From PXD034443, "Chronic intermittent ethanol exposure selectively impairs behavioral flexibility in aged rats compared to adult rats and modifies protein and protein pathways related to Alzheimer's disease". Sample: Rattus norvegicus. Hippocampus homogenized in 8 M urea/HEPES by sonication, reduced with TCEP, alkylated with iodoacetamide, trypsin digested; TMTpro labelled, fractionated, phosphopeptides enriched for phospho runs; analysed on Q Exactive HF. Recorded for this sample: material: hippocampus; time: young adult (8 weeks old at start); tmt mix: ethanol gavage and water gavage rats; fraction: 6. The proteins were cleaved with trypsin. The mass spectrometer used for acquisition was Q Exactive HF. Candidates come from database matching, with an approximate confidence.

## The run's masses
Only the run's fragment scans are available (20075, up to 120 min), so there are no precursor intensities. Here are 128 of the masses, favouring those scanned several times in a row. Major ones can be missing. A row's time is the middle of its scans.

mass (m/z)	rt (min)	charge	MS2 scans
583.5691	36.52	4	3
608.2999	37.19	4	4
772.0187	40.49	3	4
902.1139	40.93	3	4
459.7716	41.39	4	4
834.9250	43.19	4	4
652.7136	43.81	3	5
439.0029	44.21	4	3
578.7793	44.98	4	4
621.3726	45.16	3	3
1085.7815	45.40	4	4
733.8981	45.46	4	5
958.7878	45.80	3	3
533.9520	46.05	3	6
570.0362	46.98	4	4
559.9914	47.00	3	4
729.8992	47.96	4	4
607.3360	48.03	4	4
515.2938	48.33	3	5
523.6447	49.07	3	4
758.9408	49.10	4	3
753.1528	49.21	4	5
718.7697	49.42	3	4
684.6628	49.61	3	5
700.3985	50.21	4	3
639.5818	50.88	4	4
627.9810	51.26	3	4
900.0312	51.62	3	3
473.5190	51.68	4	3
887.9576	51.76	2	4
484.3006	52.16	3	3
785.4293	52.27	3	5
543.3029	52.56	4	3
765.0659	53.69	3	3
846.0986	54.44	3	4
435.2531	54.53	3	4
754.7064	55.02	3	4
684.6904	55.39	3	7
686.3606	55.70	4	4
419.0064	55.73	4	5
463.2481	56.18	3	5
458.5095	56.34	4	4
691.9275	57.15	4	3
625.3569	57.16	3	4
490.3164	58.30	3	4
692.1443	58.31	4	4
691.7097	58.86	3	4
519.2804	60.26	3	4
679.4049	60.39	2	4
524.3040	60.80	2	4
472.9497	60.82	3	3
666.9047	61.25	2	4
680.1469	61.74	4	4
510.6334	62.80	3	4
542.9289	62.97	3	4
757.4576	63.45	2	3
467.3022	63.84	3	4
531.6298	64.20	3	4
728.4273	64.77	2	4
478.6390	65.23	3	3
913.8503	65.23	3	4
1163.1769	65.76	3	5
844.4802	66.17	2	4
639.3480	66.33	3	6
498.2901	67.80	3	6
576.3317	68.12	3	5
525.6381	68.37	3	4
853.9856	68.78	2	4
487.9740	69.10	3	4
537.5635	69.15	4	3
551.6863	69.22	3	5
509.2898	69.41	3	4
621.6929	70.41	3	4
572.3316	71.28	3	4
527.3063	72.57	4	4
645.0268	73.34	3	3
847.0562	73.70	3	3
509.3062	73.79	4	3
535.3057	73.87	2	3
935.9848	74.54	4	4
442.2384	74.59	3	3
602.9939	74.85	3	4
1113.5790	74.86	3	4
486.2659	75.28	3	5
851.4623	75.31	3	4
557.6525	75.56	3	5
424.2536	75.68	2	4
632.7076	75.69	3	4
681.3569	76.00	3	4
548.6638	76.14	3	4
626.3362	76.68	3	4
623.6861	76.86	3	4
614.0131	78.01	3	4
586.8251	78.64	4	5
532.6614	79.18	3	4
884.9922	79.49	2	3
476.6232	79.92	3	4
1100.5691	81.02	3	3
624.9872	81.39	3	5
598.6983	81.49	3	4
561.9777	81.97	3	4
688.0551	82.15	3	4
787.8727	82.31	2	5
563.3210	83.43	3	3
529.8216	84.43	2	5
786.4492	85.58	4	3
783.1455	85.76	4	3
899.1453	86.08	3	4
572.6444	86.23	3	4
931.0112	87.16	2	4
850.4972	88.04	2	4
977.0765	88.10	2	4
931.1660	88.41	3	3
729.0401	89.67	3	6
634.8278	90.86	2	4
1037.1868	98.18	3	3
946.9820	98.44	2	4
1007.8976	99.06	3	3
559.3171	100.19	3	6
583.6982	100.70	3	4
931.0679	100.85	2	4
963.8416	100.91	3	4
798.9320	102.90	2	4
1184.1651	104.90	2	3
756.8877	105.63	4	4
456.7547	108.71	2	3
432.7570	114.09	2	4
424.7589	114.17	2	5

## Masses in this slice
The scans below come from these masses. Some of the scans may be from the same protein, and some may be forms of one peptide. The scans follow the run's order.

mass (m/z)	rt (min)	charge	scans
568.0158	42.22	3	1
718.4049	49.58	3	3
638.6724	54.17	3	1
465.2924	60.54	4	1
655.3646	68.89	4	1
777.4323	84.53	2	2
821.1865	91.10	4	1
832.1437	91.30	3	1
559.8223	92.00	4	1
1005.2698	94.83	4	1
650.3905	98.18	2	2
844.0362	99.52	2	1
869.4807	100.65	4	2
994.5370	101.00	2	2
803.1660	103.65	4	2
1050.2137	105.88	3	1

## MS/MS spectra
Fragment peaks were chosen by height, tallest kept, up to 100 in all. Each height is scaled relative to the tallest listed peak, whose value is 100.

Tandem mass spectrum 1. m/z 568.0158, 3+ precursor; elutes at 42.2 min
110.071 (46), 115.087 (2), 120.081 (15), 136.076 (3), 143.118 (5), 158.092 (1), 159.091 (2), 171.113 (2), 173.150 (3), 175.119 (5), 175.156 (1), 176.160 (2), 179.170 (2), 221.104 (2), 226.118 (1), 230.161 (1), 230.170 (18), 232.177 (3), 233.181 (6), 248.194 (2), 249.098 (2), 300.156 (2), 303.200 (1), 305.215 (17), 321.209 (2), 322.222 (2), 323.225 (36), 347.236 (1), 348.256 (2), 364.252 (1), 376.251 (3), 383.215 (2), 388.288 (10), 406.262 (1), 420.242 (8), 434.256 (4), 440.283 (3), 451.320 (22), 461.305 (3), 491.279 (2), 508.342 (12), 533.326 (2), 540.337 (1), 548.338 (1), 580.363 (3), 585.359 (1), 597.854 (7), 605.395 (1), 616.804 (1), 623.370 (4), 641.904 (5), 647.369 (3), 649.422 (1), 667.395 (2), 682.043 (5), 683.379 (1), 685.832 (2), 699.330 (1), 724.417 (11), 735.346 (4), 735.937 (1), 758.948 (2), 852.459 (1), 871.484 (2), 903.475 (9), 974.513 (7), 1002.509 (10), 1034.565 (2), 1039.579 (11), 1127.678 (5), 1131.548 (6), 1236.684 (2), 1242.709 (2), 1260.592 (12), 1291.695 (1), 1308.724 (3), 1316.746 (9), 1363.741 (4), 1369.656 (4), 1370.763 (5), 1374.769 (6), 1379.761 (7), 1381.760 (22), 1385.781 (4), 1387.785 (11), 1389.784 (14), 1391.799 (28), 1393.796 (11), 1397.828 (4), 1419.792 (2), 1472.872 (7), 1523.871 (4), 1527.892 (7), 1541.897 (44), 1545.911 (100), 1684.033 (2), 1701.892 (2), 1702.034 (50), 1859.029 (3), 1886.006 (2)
Peptide: (tmtpro)-DLNK(tmtpro)DGK(tmtpro) [90%]
Marked peaks:
tag ion	305.215
b1	420.242
y1	451.320
y2	508.342
b2	533.326
b4 2+	540.337
y5 2+	585.359
b5 2+	597.854
y3	623.370
y6 2+	641.904
b3	647.369
parent	1702.034

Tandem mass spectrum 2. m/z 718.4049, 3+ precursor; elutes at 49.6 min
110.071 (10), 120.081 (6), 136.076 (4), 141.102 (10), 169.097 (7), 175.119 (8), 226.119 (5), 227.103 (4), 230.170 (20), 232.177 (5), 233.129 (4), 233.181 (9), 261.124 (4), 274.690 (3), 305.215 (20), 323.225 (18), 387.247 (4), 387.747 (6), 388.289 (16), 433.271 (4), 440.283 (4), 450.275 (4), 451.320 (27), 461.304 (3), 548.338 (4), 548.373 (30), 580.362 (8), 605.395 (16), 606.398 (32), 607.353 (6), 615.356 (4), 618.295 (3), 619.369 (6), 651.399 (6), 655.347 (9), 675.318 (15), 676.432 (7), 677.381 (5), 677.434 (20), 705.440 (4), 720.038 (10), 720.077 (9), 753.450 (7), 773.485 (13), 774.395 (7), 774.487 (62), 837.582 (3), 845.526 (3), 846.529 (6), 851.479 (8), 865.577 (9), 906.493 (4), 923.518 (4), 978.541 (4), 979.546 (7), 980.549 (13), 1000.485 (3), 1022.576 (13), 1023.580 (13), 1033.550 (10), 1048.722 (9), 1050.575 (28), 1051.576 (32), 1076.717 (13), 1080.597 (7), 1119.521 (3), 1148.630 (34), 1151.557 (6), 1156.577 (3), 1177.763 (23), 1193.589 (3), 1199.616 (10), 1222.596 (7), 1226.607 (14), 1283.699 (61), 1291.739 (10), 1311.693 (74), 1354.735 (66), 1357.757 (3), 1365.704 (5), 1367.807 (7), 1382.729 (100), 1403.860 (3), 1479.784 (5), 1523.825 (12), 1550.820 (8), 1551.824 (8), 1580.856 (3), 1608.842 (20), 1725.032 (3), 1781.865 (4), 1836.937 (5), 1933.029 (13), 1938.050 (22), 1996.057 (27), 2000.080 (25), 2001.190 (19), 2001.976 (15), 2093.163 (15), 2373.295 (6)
Peptide: (tmtpro)-YRPEAQPYAPAGPK(tmtpro) [90%]
Marked peaks:
Y immonium	136.076
y2 2+	274.690
tag ion	305.215
y5 2+	387.247
a1	440.283
y1	451.320
y2	548.373
y3	605.395
b2-NH3	607.353
b8 2+	655.347
y4	676.432
y5	773.485

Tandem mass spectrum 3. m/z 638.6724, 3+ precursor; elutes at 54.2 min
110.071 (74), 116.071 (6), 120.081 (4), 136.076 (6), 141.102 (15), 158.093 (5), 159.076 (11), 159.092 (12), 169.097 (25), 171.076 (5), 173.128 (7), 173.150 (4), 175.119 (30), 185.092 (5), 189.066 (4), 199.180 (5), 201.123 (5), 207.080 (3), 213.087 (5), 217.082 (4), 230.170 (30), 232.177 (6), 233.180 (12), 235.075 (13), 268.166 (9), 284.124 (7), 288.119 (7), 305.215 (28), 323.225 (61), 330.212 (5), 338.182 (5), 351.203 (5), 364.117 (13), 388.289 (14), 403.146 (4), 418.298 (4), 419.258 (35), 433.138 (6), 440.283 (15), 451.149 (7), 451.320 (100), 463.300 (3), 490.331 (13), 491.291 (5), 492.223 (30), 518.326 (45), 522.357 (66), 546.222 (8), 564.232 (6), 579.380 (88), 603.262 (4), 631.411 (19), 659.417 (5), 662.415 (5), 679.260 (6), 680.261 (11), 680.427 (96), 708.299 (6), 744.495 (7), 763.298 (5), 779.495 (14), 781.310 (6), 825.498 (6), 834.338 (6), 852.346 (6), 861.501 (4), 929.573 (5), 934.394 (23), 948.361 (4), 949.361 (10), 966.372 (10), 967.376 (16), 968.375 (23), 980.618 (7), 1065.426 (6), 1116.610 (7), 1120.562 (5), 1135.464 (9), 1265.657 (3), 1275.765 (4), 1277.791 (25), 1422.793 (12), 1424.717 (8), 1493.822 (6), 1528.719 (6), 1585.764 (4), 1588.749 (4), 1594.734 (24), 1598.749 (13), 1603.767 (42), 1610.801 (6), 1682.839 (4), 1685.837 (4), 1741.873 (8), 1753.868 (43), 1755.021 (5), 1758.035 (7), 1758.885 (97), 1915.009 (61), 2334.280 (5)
Peptide: (tmtpro)-WGK(tmtpro)PETDAMDR [90%]
Marked peaks:
y1-NH3	158.093
W immonium	159.092
y1	175.119
tag ion	305.215
a1	463.300
b1	491.291
y4	492.223
y6	708.299
y8	934.394
b3	980.618
b7	1422.793
b8	1493.822

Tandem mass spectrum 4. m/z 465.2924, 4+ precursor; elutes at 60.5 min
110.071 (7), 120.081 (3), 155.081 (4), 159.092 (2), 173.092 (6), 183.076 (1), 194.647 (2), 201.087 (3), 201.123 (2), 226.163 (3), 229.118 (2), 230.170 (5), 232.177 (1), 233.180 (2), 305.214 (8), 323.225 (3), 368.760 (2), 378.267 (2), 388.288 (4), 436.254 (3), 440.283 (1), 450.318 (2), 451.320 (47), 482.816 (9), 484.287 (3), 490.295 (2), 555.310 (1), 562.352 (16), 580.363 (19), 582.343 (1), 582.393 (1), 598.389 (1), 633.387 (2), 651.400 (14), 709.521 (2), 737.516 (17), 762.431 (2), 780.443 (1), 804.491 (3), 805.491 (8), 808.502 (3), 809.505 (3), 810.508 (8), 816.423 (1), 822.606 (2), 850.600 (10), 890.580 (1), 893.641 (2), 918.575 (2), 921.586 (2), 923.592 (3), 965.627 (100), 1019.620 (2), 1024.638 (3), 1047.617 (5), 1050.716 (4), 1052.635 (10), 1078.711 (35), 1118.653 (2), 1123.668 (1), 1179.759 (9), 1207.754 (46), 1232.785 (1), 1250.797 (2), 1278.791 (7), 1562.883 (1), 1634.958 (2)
Peptide: (tmtpro)-K(tmtpro)IDLEAEK(tmtpro) [99%]
Marked peaks:
EA-CO internal	173.092
EA-H2O internal	183.076
EA internal	201.087
ID-CO internal	201.123
y1 2+	226.163
ID internal	229.118
tag ion	305.214
y1	451.320
y2-H2O	562.352
y2	580.363
y3-H2O	633.387
y3	651.400
a1	709.521
b1	737.516
y4-H2O	762.431
y4	780.443
a2	822.606
b2	850.600
b3	965.627
a4	1050.716
b4	1078.711
a5	1179.759
b5	1207.754
a6	1250.797
b6	1278.791

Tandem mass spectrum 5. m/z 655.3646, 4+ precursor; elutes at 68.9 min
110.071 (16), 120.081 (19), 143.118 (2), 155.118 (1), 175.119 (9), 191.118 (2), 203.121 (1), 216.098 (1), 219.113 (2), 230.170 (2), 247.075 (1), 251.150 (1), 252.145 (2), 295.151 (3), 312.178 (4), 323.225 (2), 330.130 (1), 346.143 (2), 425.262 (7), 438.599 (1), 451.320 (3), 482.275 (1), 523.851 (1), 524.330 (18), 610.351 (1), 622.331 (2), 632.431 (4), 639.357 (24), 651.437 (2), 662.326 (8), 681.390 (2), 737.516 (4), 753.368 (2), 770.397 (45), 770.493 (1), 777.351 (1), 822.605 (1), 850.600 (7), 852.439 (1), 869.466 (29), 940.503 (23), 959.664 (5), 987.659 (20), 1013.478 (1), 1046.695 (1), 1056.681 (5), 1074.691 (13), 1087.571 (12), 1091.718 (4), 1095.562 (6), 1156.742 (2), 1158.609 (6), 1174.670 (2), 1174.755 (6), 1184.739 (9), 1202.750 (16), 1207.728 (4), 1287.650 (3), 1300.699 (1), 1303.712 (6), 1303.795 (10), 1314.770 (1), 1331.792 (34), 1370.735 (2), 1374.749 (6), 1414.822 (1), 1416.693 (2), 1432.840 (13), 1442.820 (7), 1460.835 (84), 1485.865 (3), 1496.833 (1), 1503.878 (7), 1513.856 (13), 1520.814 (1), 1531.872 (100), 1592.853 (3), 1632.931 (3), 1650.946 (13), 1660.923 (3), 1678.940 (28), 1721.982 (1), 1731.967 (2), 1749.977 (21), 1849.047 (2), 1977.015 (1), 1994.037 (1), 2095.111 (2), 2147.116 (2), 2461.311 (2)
Peptide: (tmtpro)-K(tmtpro)IHSQEEAFAVMDVLHR [99%]
Marked peaks:
H immonium	110.071
F immonium	120.081
y1	175.119
AF-CO internal	191.118
SQ internal	216.098
AF internal	219.113
MD internal	247.075
IH internal	251.150
y2-NH3	295.151
y2	312.178
EEA internal	330.130
VMD internal	346.143
y3	425.262
y4	524.330
y5-NH3	622.331
y5	639.357
b1	737.516
y6-NH3	753.368
y6	770.397
a2	822.605
b2	850.600
y7-NH3	852.439
y7	869.466
y8	940.503
a3	959.664
b3	987.659
a4	1046.695
b4-H2O	1056.681
b4	1074.691
y9	1087.571
y10	1158.609
a5	1174.755
b5-H2O	1184.739
b5	1202.750
y11	1287.650
a6	1303.795
b6-NH3	1314.770
b6	1331.792
y12	1416.693
a7	1432.840
b7-H2O	1442.820
b7	1460.835
a8	1503.878
b8-H2O	1513.856
b8	1531.872
a9	1650.946
b9-H2O	1660.923
b9	1678.940
a10	1721.982
b10-H2O	1731.967
b10	1749.977
b11	1849.047
b13	2095.111

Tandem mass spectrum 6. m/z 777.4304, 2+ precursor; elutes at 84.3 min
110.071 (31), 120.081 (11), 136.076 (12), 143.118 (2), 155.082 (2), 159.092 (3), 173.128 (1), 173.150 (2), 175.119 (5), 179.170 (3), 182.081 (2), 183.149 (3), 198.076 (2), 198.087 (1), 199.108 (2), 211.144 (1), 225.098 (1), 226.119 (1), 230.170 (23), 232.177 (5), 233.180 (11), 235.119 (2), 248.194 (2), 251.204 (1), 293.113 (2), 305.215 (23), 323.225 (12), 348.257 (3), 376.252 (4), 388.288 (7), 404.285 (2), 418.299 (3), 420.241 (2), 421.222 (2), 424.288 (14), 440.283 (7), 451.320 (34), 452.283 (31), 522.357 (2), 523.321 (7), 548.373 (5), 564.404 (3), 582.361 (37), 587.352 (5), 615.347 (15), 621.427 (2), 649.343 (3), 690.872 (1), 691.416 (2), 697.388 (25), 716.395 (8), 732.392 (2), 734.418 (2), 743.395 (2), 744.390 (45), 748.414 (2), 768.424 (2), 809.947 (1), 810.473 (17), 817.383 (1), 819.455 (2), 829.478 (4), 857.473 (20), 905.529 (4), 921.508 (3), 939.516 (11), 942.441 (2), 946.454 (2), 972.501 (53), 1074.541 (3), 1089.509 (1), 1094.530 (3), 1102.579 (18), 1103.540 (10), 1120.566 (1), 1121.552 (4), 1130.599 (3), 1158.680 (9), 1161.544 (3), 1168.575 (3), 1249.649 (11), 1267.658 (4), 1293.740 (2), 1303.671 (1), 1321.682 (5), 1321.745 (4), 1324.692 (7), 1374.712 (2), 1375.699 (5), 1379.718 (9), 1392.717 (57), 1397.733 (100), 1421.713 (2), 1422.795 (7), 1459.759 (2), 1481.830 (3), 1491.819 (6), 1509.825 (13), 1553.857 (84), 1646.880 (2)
Peptide: (tmtpro)-FYEIDMK(tmtpro) [99%]
Marked peaks:
F immonium	120.081
Y immonium	136.076
tag ion	305.215
a1	424.288
y1	451.320
b1	452.283
y2	582.361
a2	587.352
b2	615.347
y3	697.388
a3	716.395
b3	744.390
parent-H2O 2+	768.424
y4	810.473
a4	829.478
b4	857.473
y5-H2O	921.508
y5	939.516
b5	972.501
y6	1102.579
b6	1103.540
parent	1553.857

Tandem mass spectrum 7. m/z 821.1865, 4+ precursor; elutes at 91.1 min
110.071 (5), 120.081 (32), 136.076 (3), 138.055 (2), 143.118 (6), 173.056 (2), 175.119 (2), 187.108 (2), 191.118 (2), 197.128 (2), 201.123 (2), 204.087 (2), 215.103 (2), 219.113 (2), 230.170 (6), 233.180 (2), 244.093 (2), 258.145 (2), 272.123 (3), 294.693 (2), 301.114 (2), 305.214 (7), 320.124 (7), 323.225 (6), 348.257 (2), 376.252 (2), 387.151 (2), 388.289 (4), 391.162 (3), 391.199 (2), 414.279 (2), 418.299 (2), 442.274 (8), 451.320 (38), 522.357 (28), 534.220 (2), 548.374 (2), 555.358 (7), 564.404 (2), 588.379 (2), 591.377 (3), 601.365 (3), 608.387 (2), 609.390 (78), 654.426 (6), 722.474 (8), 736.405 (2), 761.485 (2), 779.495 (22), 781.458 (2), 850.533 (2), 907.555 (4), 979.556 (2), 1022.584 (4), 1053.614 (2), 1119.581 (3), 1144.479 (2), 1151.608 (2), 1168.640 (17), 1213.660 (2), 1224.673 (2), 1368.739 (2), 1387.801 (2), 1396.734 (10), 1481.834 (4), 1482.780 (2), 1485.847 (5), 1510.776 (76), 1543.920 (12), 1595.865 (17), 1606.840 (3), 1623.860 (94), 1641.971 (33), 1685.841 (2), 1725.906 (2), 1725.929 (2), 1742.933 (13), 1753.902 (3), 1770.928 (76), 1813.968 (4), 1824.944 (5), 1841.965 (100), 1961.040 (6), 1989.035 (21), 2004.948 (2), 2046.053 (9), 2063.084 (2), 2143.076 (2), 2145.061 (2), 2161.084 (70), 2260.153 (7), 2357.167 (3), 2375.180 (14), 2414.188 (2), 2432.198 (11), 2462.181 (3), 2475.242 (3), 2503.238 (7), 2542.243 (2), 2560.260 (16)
Peptide: (tmtpro)-HLVGGERDPMNLFAFGDVDGAGISAK(tmtpro) [99%]
Marked peaks:
H immonium	110.071
F immonium	120.081
GD internal	173.056
DV-CO internal	187.108
FA-CO internal	191.118
IS internal	201.123
DV internal	215.103
FA internal	219.113
GGE internal	244.093
GIS internal	258.145
GDV internal	272.123
DGAG internal	301.114
tag ion	305.214
FGD internal	320.124
GDVD internal	387.151
AFGD internal	391.162
a1	414.279
b1	442.274
y1	451.320
y2	522.357
b2	555.358
y3-H2O	591.377
y3	609.390
b3	654.426
y4	722.474
y5-H2O	761.485
y5	779.495
y6	850.533
y7	907.555
y8	1022.584
b7	1053.614
b8-NH3	1151.608
b8	1168.640
a10	1368.739
b10	1396.734
a11	1482.780
b11	1510.776
a12	1595.865
b12-NH3	1606.840
b12	1623.860
a13	1742.933
b13-NH3	1753.902
b13	1770.928
a14	1813.968
b14-NH3	1824.944
b14	1841.965
a15	1961.040
b15	1989.035
b16	2046.053
b17-H2O	2143.076
b17	2161.084
b18	2260.153
b19-H2O	2357.167
b19	2375.180
b20-H2O	2414.188
b20	2432.198
a21	2475.242
b21	2503.238
b22-H2O	2542.243
b22	2560.260

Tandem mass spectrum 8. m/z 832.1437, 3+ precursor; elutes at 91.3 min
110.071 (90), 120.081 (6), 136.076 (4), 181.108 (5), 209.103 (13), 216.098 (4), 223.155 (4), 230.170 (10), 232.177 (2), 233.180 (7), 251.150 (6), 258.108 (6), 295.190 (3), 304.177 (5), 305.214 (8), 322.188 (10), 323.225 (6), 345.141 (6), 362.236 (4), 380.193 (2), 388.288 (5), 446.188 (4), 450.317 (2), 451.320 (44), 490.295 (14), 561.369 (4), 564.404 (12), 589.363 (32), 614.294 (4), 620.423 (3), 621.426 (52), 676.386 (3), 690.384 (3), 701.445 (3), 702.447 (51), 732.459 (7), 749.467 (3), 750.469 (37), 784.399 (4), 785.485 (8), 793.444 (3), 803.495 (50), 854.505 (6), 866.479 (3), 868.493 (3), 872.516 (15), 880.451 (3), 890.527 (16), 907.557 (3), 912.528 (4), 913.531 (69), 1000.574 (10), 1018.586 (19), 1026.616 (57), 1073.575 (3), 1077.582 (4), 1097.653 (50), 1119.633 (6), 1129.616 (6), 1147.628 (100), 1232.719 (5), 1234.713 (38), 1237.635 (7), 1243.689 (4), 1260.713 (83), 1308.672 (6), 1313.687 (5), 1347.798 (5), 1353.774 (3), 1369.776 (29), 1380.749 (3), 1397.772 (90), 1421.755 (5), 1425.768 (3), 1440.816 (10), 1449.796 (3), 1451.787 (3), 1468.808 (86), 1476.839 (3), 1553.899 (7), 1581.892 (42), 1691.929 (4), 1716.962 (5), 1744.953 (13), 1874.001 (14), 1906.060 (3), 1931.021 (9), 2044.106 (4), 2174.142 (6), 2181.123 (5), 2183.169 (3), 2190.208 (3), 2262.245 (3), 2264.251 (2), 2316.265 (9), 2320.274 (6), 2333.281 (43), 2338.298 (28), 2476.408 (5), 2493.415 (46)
Peptide: (tmtpro)-GQVLTSQELHALYEGLK(tmtpro) [99%]
Marked peaks:
H immonium	110.071
Y immonium	136.076
HA-CO internal	181.108
HA internal	209.103
SQ internal	216.098
LH-CO internal	223.155
LH internal	251.150
QE internal	258.108
tag ion	305.214
LHA internal	322.188
SQE internal	345.141
b1	362.236
ELH internal	380.193
TSQE internal	446.188
y1	451.320
b2	490.295
a3	561.369
y2	564.404
b3	589.363
y3	621.426
b10-H2O 2+	690.384
b4	702.447
y4-H2O	732.459
y4	750.469
b5-H2O	785.485
b5	803.495
b6-H2O	872.516
b6	890.527
y5	913.531
b7-H2O	1000.574
b7	1018.586
y6	1026.616
y7	1097.653
a8	1119.633
b8-H2O	1129.616
b8	1147.628
a9	1232.719
y8	1234.713
b9-NH3	1243.689
b9	1260.713
y9	1347.798
a10	1369.776
b10-NH3	1380.749
b10	1397.772
a11	1440.816
b11-NH3	1451.787
b11	1468.808
y10	1476.839
a12	1553.899
b12	1581.892
y12	1691.929
a13	1716.962
b13	1744.953
b14	1874.001
y14	1906.060
b15	1931.021
b16	2044.106

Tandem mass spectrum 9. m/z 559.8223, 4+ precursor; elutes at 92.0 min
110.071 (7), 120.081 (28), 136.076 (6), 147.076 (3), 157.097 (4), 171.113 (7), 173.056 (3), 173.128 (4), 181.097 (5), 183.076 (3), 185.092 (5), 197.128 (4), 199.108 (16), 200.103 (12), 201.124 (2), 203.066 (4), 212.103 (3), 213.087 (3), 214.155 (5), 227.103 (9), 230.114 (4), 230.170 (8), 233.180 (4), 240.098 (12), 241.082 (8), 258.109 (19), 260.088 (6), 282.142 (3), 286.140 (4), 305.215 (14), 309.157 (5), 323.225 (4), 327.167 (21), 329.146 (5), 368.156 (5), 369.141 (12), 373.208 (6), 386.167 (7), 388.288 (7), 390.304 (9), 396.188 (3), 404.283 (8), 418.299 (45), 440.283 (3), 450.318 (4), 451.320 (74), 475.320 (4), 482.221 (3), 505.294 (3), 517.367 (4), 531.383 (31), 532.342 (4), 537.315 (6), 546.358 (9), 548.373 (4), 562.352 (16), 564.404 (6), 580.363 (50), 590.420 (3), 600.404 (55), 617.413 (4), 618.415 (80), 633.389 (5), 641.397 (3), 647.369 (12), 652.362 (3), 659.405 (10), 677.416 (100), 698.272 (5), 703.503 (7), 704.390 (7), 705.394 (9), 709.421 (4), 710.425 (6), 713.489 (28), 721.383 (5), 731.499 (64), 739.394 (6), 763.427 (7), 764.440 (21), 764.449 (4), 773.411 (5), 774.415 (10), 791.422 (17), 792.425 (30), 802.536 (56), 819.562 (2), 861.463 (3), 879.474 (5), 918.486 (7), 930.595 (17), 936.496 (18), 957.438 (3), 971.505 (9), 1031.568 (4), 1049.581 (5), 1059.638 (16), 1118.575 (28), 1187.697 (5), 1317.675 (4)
Peptide: (tmtpro)-ILSLAQEQIGDSPEK(tmtpro) [99%]
Marked peaks:
SP-CO internal	157.097
IG internal	171.113
GD internal	173.056
LS-CO internal	173.128
SP internal	185.092
PE-CO internal	199.108
AQ internal	200.103
LS internal	201.124
DS internal	203.066
PE internal	227.103
QE-CO internal	230.114
QE-H2O internal	240.098
QE internal	258.109
GDS internal	260.088
IGD internal	286.140
tag ion	305.215
AQE internal	329.146
QEQ-H2O internal	368.156
QEQ internal	386.167
a1	390.304
b1	418.299
y1	451.320
b2	531.383
y2-H2O	562.352
y2	580.363
a3	590.420
b3-H2O	600.404
b3	618.415
y3-H2O	659.405
y3	677.416
a4	703.503
b4-H2O	713.489
b4	731.499
y4	764.449
b5	802.536
y5-H2O	861.463
y5	879.474
y6-H2O	918.486
b6	930.595
y6	936.496
y7-H2O	1031.568
y7	1049.581
b7	1059.638
b8	1187.697

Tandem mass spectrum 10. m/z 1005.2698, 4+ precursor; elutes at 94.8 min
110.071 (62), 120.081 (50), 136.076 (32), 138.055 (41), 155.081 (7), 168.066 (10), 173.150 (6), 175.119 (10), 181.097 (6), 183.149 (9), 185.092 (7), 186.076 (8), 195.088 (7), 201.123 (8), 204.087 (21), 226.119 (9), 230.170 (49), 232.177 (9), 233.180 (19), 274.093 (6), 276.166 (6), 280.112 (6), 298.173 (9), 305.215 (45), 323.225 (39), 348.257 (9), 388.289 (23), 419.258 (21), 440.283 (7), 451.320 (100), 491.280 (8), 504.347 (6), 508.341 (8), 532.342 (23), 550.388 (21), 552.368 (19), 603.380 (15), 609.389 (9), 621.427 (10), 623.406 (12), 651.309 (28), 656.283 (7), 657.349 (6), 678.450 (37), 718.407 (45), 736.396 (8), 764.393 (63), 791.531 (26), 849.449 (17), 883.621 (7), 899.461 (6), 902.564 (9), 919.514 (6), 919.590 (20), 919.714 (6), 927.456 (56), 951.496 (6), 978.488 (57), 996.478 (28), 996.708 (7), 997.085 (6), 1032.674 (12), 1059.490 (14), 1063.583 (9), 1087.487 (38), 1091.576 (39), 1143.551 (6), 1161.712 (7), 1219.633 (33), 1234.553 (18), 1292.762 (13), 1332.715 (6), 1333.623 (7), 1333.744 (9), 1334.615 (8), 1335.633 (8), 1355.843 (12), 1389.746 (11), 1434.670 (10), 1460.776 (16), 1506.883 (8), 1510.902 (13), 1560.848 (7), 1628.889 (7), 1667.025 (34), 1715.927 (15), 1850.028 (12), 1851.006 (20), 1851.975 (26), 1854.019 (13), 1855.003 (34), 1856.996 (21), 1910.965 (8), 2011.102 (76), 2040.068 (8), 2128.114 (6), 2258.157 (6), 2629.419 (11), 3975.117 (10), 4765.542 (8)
Peptide: (tmtpro)-GEC(cam)LYC(cam)FVTLC(cam)DGHTFSPTLTEELK(tmtpro)K(tmtpro) [99%]
Marked peaks:
H immonium	110.071
F immonium	120.081
Y immonium	136.076
tag ion	305.215
y1	451.320
b2	491.280
b3	651.309
a4	736.396
b4	764.393
y2	883.621
a5	899.461
b5	927.456
y3	996.708
a6	1059.490
b6	1087.487
b7	1234.553
b8	1333.623
b8 13C	1334.615
y6	1355.843
b9	1434.670
y9	1667.025

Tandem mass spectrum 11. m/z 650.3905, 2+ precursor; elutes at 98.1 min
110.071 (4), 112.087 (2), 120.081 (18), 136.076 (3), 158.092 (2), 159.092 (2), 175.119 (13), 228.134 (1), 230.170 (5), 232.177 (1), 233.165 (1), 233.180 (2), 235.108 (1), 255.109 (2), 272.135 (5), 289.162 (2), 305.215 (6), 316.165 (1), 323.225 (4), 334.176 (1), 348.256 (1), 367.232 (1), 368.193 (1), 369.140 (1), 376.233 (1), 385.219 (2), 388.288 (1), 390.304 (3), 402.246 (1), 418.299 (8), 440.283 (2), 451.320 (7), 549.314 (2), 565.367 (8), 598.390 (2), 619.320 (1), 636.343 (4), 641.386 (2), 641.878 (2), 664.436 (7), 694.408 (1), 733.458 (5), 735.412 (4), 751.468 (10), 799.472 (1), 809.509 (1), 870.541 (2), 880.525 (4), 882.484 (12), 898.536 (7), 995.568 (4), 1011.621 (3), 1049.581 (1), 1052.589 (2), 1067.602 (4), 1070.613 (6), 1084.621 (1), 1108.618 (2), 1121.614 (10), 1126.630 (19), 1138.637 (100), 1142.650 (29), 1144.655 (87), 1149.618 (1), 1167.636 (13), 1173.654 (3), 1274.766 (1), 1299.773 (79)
Peptide: (tmtpro)-LFVSFLNR [99%]
Marked peaks:
R-NH3 immonium	112.087
F immonium	120.081
y1-NH3	158.092
y1	175.119
y2-NH3	272.135
y2	289.162
tag ion	305.215
FVS-H2O internal	316.165
FVS internal	334.176
y3-NH3	385.219
a1	390.304
y3	402.246
b1	418.299
y4	549.314
b2	565.367
y5-NH3	619.320
y5	636.343
parent-H2O 2+	641.386
parent-NH3 2+	641.878
b3	664.436
b4-H2O	733.458
y6	735.412
b4	751.468
a5	870.541
b5-H2O	880.525
y7	882.484
b5	898.536
b6	1011.621
parent	1299.773

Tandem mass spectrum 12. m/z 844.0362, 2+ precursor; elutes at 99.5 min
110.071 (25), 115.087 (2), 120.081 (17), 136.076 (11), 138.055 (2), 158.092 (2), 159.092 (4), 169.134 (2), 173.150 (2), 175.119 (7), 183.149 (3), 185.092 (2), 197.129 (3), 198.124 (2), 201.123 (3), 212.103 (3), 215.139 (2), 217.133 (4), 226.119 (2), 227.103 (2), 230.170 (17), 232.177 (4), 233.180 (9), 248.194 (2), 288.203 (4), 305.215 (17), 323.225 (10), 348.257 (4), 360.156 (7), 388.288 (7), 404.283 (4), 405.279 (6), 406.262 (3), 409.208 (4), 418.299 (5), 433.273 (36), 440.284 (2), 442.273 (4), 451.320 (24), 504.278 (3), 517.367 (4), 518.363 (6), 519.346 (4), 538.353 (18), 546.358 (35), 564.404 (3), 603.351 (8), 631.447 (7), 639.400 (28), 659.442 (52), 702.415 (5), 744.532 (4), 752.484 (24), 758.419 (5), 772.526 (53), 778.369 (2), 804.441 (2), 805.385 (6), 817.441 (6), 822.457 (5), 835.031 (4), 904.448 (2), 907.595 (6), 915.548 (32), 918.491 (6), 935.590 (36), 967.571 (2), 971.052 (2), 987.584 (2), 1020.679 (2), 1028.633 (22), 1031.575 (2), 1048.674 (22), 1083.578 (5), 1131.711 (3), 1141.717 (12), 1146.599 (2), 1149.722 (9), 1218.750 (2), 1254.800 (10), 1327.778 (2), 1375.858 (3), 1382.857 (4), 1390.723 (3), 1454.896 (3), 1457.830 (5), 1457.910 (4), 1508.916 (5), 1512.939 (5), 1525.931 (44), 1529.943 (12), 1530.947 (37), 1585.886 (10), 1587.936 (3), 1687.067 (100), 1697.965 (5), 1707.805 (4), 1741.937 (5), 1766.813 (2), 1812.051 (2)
Peptide: (tmtpro)-QLLLYLTSK(tmtpro) [99%]
Marked peaks:
Y immonium	136.076
LT-H2O internal	197.129
LT internal	215.139
tag ion	305.215
a1	405.279
b1	433.273
y1	451.320
a2	518.363
y2	538.353
b2	546.358
a3	631.447
y3	639.400
b3	659.442
a4	744.532
y4	752.484
b4	772.526
parent-H2O 2+	835.031
a5	907.595
y5	915.548
b5	935.590
a6	1020.679
y6	1028.633
b6	1048.674
b7-H2O	1131.711
y7	1141.717
b7	1149.722
b8-H2O	1218.750
y8	1254.800
parent	1687.067

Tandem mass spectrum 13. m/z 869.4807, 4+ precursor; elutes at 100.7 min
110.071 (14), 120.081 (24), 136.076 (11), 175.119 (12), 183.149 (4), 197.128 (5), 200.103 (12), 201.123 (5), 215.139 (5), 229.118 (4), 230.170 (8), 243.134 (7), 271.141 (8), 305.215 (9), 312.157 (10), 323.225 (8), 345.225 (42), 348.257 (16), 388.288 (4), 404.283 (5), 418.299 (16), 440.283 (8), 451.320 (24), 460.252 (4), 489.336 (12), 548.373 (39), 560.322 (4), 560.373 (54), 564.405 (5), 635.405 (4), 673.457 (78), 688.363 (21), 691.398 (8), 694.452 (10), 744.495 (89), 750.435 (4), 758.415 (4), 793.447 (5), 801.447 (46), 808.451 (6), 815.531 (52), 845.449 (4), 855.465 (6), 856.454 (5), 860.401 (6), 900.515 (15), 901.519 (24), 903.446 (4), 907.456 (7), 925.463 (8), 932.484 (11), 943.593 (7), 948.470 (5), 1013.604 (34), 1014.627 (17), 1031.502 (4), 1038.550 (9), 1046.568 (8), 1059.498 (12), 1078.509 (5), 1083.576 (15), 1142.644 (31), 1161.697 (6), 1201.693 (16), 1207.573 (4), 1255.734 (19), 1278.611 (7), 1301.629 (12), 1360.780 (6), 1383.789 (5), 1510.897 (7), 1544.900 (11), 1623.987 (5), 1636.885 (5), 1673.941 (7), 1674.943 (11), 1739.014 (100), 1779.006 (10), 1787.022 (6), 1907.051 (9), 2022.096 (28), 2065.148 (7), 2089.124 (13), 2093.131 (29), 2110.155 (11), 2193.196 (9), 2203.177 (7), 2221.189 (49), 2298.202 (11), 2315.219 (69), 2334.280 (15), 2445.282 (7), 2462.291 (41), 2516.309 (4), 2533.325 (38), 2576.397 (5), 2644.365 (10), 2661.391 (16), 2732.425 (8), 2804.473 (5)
Peptide: (tmtpro)-LAALAAQAFPERPHENAQLELVLEVDGLR [99%]
Marked peaks:
H immonium	110.071
F immonium	120.081
y1	175.119
AQ internal	200.103
EV-CO internal	201.123
LE-CO internal	215.139
EV internal	229.118
LE internal	243.134
AAQ internal	271.141
tag ion	305.215
y3	345.225
b1	418.299
y4	460.252
b2	489.336
b3	560.373
b4	673.457
y6	688.363
b5	744.495
y7	801.447
b6	815.531
y8	900.515
b7	943.593
y9	1013.604
b8	1014.627
b17 2+	1046.568
y10	1142.644
b9	1161.697
y11	1255.734
y12	1383.789
b15	1907.051
b18-NH3	2203.177
b20-NH3	2445.282

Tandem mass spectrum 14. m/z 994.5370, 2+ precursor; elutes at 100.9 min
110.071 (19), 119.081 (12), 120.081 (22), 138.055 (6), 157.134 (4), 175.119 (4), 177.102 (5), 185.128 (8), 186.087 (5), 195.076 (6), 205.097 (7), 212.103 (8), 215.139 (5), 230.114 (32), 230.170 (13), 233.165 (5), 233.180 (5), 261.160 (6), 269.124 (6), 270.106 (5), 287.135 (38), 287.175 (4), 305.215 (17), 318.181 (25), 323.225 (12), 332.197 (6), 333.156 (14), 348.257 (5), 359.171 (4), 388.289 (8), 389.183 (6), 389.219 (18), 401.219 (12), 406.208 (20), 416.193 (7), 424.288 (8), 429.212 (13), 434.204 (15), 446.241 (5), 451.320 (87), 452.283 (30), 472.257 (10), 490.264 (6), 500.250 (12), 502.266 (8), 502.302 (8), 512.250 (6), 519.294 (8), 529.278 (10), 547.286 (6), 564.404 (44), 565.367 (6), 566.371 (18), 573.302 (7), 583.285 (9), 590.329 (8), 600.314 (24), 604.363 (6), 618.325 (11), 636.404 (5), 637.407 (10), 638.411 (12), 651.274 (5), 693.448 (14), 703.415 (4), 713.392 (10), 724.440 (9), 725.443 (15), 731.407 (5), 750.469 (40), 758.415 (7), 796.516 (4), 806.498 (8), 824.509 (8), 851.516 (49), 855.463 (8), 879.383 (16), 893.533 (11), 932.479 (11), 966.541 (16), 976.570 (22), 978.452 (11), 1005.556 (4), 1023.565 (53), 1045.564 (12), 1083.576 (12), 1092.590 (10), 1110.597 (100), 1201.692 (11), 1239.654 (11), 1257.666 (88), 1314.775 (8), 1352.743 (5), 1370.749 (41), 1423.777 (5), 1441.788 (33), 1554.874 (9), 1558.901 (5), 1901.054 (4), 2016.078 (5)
Peptide: TQGFLALFSGDTGEIK(tmtpro) [99%]
Marked peaks:
F immonium	120.081
LA-CO internal	157.134
GF-CO internal	177.102
LA internal	185.128
QG internal	186.087
GF internal	205.097
b2-H2O	212.103
b2	230.114
FL-CO internal	233.165
FL internal	261.160
b3-H2O	269.124
b3-NH3	270.106
b3	287.135
tag ion	305.215
GFL internal	318.181
FLA internal	332.197
QGF internal	333.156
GFLA internal	389.219
a4	406.208
b4-H2O	416.193
b4	434.204
QGFL internal	446.241
y1	451.320
a5	519.294
b5-H2O	529.278
b5	547.286
y2	564.404
a6	590.329
b6-H2O	600.314
b6	618.325
y3	693.448
a7	703.415
b7-H2O	713.392
b7	731.407
y4	750.469
y5	851.516
y6	966.541
y7-H2O	1005.556
y7	1023.565
y8-H2O	1092.590
y8	1110.597
y9-H2O	1239.654
y9	1257.666
y10-H2O	1352.743
y10	1370.749
y11-H2O	1423.777
y11	1441.788
y12	1554.874

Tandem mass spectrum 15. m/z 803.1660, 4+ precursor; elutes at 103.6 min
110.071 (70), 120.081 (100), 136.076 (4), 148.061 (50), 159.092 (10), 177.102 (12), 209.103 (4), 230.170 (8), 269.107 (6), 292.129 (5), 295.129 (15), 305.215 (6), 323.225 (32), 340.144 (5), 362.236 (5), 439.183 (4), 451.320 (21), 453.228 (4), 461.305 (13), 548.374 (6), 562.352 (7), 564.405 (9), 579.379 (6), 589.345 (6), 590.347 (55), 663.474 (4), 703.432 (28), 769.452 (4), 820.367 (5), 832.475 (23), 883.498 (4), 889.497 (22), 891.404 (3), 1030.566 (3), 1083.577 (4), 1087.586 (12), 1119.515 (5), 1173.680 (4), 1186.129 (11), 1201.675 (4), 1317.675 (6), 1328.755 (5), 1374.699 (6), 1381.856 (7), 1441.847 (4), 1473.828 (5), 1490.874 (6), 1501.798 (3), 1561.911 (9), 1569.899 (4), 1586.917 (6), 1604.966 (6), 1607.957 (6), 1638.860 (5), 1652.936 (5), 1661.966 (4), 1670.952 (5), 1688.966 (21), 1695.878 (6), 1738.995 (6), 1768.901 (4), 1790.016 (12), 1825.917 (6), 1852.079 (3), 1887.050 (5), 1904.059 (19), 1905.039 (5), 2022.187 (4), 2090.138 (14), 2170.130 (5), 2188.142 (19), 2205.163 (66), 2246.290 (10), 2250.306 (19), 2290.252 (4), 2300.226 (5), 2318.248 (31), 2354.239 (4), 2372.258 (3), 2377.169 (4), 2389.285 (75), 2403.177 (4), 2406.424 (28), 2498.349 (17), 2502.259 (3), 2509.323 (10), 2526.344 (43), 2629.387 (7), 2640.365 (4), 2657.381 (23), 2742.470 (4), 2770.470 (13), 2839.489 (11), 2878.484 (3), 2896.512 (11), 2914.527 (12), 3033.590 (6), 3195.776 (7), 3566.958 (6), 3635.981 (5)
Peptide: no peptide assigned
A peptide near this m/z would explain some peaks: (tmtpro)-VIHDNFGIVEGLMTTVHAITATQK(tmtpro)/4 at m/z 801.70, with y1 451.320, y2 579.379, b4 769.452, b5 883.498, b6 1030.566, b7 1087.586, y15 1905.039

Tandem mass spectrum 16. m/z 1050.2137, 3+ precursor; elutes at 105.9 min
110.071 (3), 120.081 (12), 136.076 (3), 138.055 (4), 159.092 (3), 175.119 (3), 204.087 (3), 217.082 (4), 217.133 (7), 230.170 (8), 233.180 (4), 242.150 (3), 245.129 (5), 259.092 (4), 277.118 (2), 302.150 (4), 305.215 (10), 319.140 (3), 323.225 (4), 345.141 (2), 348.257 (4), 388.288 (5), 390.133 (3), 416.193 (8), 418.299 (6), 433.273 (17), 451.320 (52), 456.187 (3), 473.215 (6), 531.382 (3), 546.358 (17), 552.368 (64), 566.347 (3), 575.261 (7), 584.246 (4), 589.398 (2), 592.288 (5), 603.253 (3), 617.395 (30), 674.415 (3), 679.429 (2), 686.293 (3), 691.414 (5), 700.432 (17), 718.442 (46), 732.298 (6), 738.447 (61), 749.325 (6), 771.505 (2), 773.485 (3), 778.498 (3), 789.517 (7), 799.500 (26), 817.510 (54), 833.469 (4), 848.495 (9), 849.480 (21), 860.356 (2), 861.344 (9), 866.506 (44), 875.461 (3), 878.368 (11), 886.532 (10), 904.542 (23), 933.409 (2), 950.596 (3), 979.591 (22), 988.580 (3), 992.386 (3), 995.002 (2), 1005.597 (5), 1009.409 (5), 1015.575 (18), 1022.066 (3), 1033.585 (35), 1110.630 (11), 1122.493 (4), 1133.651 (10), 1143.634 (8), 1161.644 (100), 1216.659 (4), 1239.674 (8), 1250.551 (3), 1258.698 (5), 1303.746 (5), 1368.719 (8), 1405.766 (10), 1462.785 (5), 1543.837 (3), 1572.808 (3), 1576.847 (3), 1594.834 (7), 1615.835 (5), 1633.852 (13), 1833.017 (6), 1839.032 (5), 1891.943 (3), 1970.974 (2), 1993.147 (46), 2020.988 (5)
Peptide: (tmtpro)-QLATVSEQPFGNGFEEMIQWTK(tmtpro) [99%]
Marked peaks:
F immonium	120.081
W immonium	159.092
SE internal	217.082
PF-CO internal	217.133
IQ internal	242.150
PF internal	245.129
EE internal	259.092
FE internal	277.118
PFG internal	302.150
tag ion	305.215
FGN internal	319.140
SEQ internal	345.141
EEM internal	390.133
QWT internal	416.193
b1	433.273
y1	451.320
PFGNG internal	473.215
b2	546.358
y2	552.368
a3	589.398
b3	617.395
b4-H2O	700.432
b4	718.442
y3	738.447
a5	789.517
b5-H2O	799.500
b5	817.510
y4-H2O	848.495
y4-NH3	849.480
y4	866.506
b6-H2O	886.532
b6	904.542
y5	979.591
a7	1005.597
b7-H2O	1015.575
b7	1033.585
y6	1110.630
a8	1133.651
b8-H2O	1143.634
b8	1161.644
y7	1239.674
b9	1258.698
y8	1368.719
b10	1405.766
b11	1462.785
y10	1572.808
b13-H2O	1615.835
b13	1633.852
b15-H2O	1891.943
y14-NH3	1970.974
b16-H2O	2020.988

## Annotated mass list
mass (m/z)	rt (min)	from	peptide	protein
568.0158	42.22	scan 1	(tmtpro)-DLNK(tmtpro)DGK(tmtpro)	Itsn2
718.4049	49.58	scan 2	(tmtpro)-YRPEAQPYAPAGPK(tmtpro)	Tjp1
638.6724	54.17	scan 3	(tmtpro)-WGK(tmtpro)PETDAMDR	a variant or close relative of Tjp1
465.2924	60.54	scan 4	(tmtpro)-K(tmtpro)IDLEAEK(tmtpro)	Nhlrc2
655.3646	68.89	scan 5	(tmtpro)-K(tmtpro)IHSQEEAFAVMDVLHR	Pdxk
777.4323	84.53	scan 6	(tmtpro)-FYEIDMK(tmtpro)	Cit
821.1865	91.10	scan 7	(tmtpro)-HLVGGERDPMNLFAFGDVDGAGISAK(tmtpro)	Nhlrc2
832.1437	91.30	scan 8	(tmtpro)-GQVLTSQELHALYEGLK(tmtpro)	Pdxk
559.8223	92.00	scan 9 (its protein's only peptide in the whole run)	(tmtpro)-ILSLAQEQIGDSPEK(tmtpro)	C4 (rests on one peptide)
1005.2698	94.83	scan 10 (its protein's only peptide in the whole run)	(tmtpro)-GEC(cam)LYC(cam)FVTLC(cam)DGHTFSPTLTEELK(tmtpro)K(tmtpro)	Acss2 (rests on one peptide)
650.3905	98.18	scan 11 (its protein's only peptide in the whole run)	(tmtpro)-LFVSFLNR	Smpd4 (rests on one peptide)
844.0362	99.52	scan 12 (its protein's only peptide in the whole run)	(tmtpro)-QLLLYLTSK(tmtpro)	Trip12 (rests on one peptide)
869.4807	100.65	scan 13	(tmtpro)-LAALAAQAFPERPHENAQLELVLEVDGLR	Trim3
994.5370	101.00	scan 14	TQGFLALFSGDTGEIK(tmtpro)	Ruvbl2
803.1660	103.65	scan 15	unassigned	-
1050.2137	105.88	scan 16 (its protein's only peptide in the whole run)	(tmtpro)-QLATVSEQPFGNGFEEMIQWTK(tmtpro)	Mrps31 (rests on one peptide)

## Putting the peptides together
- Scans 2 and 3: 2 peptides of Tight junction protein ZO-1 (Tjp1, A0A0G2K2P5) or of its close relatives.
- Scans 4 and 7: 2 peptides of NHL repeat containing 2 (Nhlrc2, A0ABK0M4I3). These scans cover residues 303-310 and 448-473 of its 752 residues.
- Scans 5 and 8: 2 peptides of Pyridoxal kinase (Pdxk, O35331). These scans cover residues 54-70 and 161-177 of its 312 residues.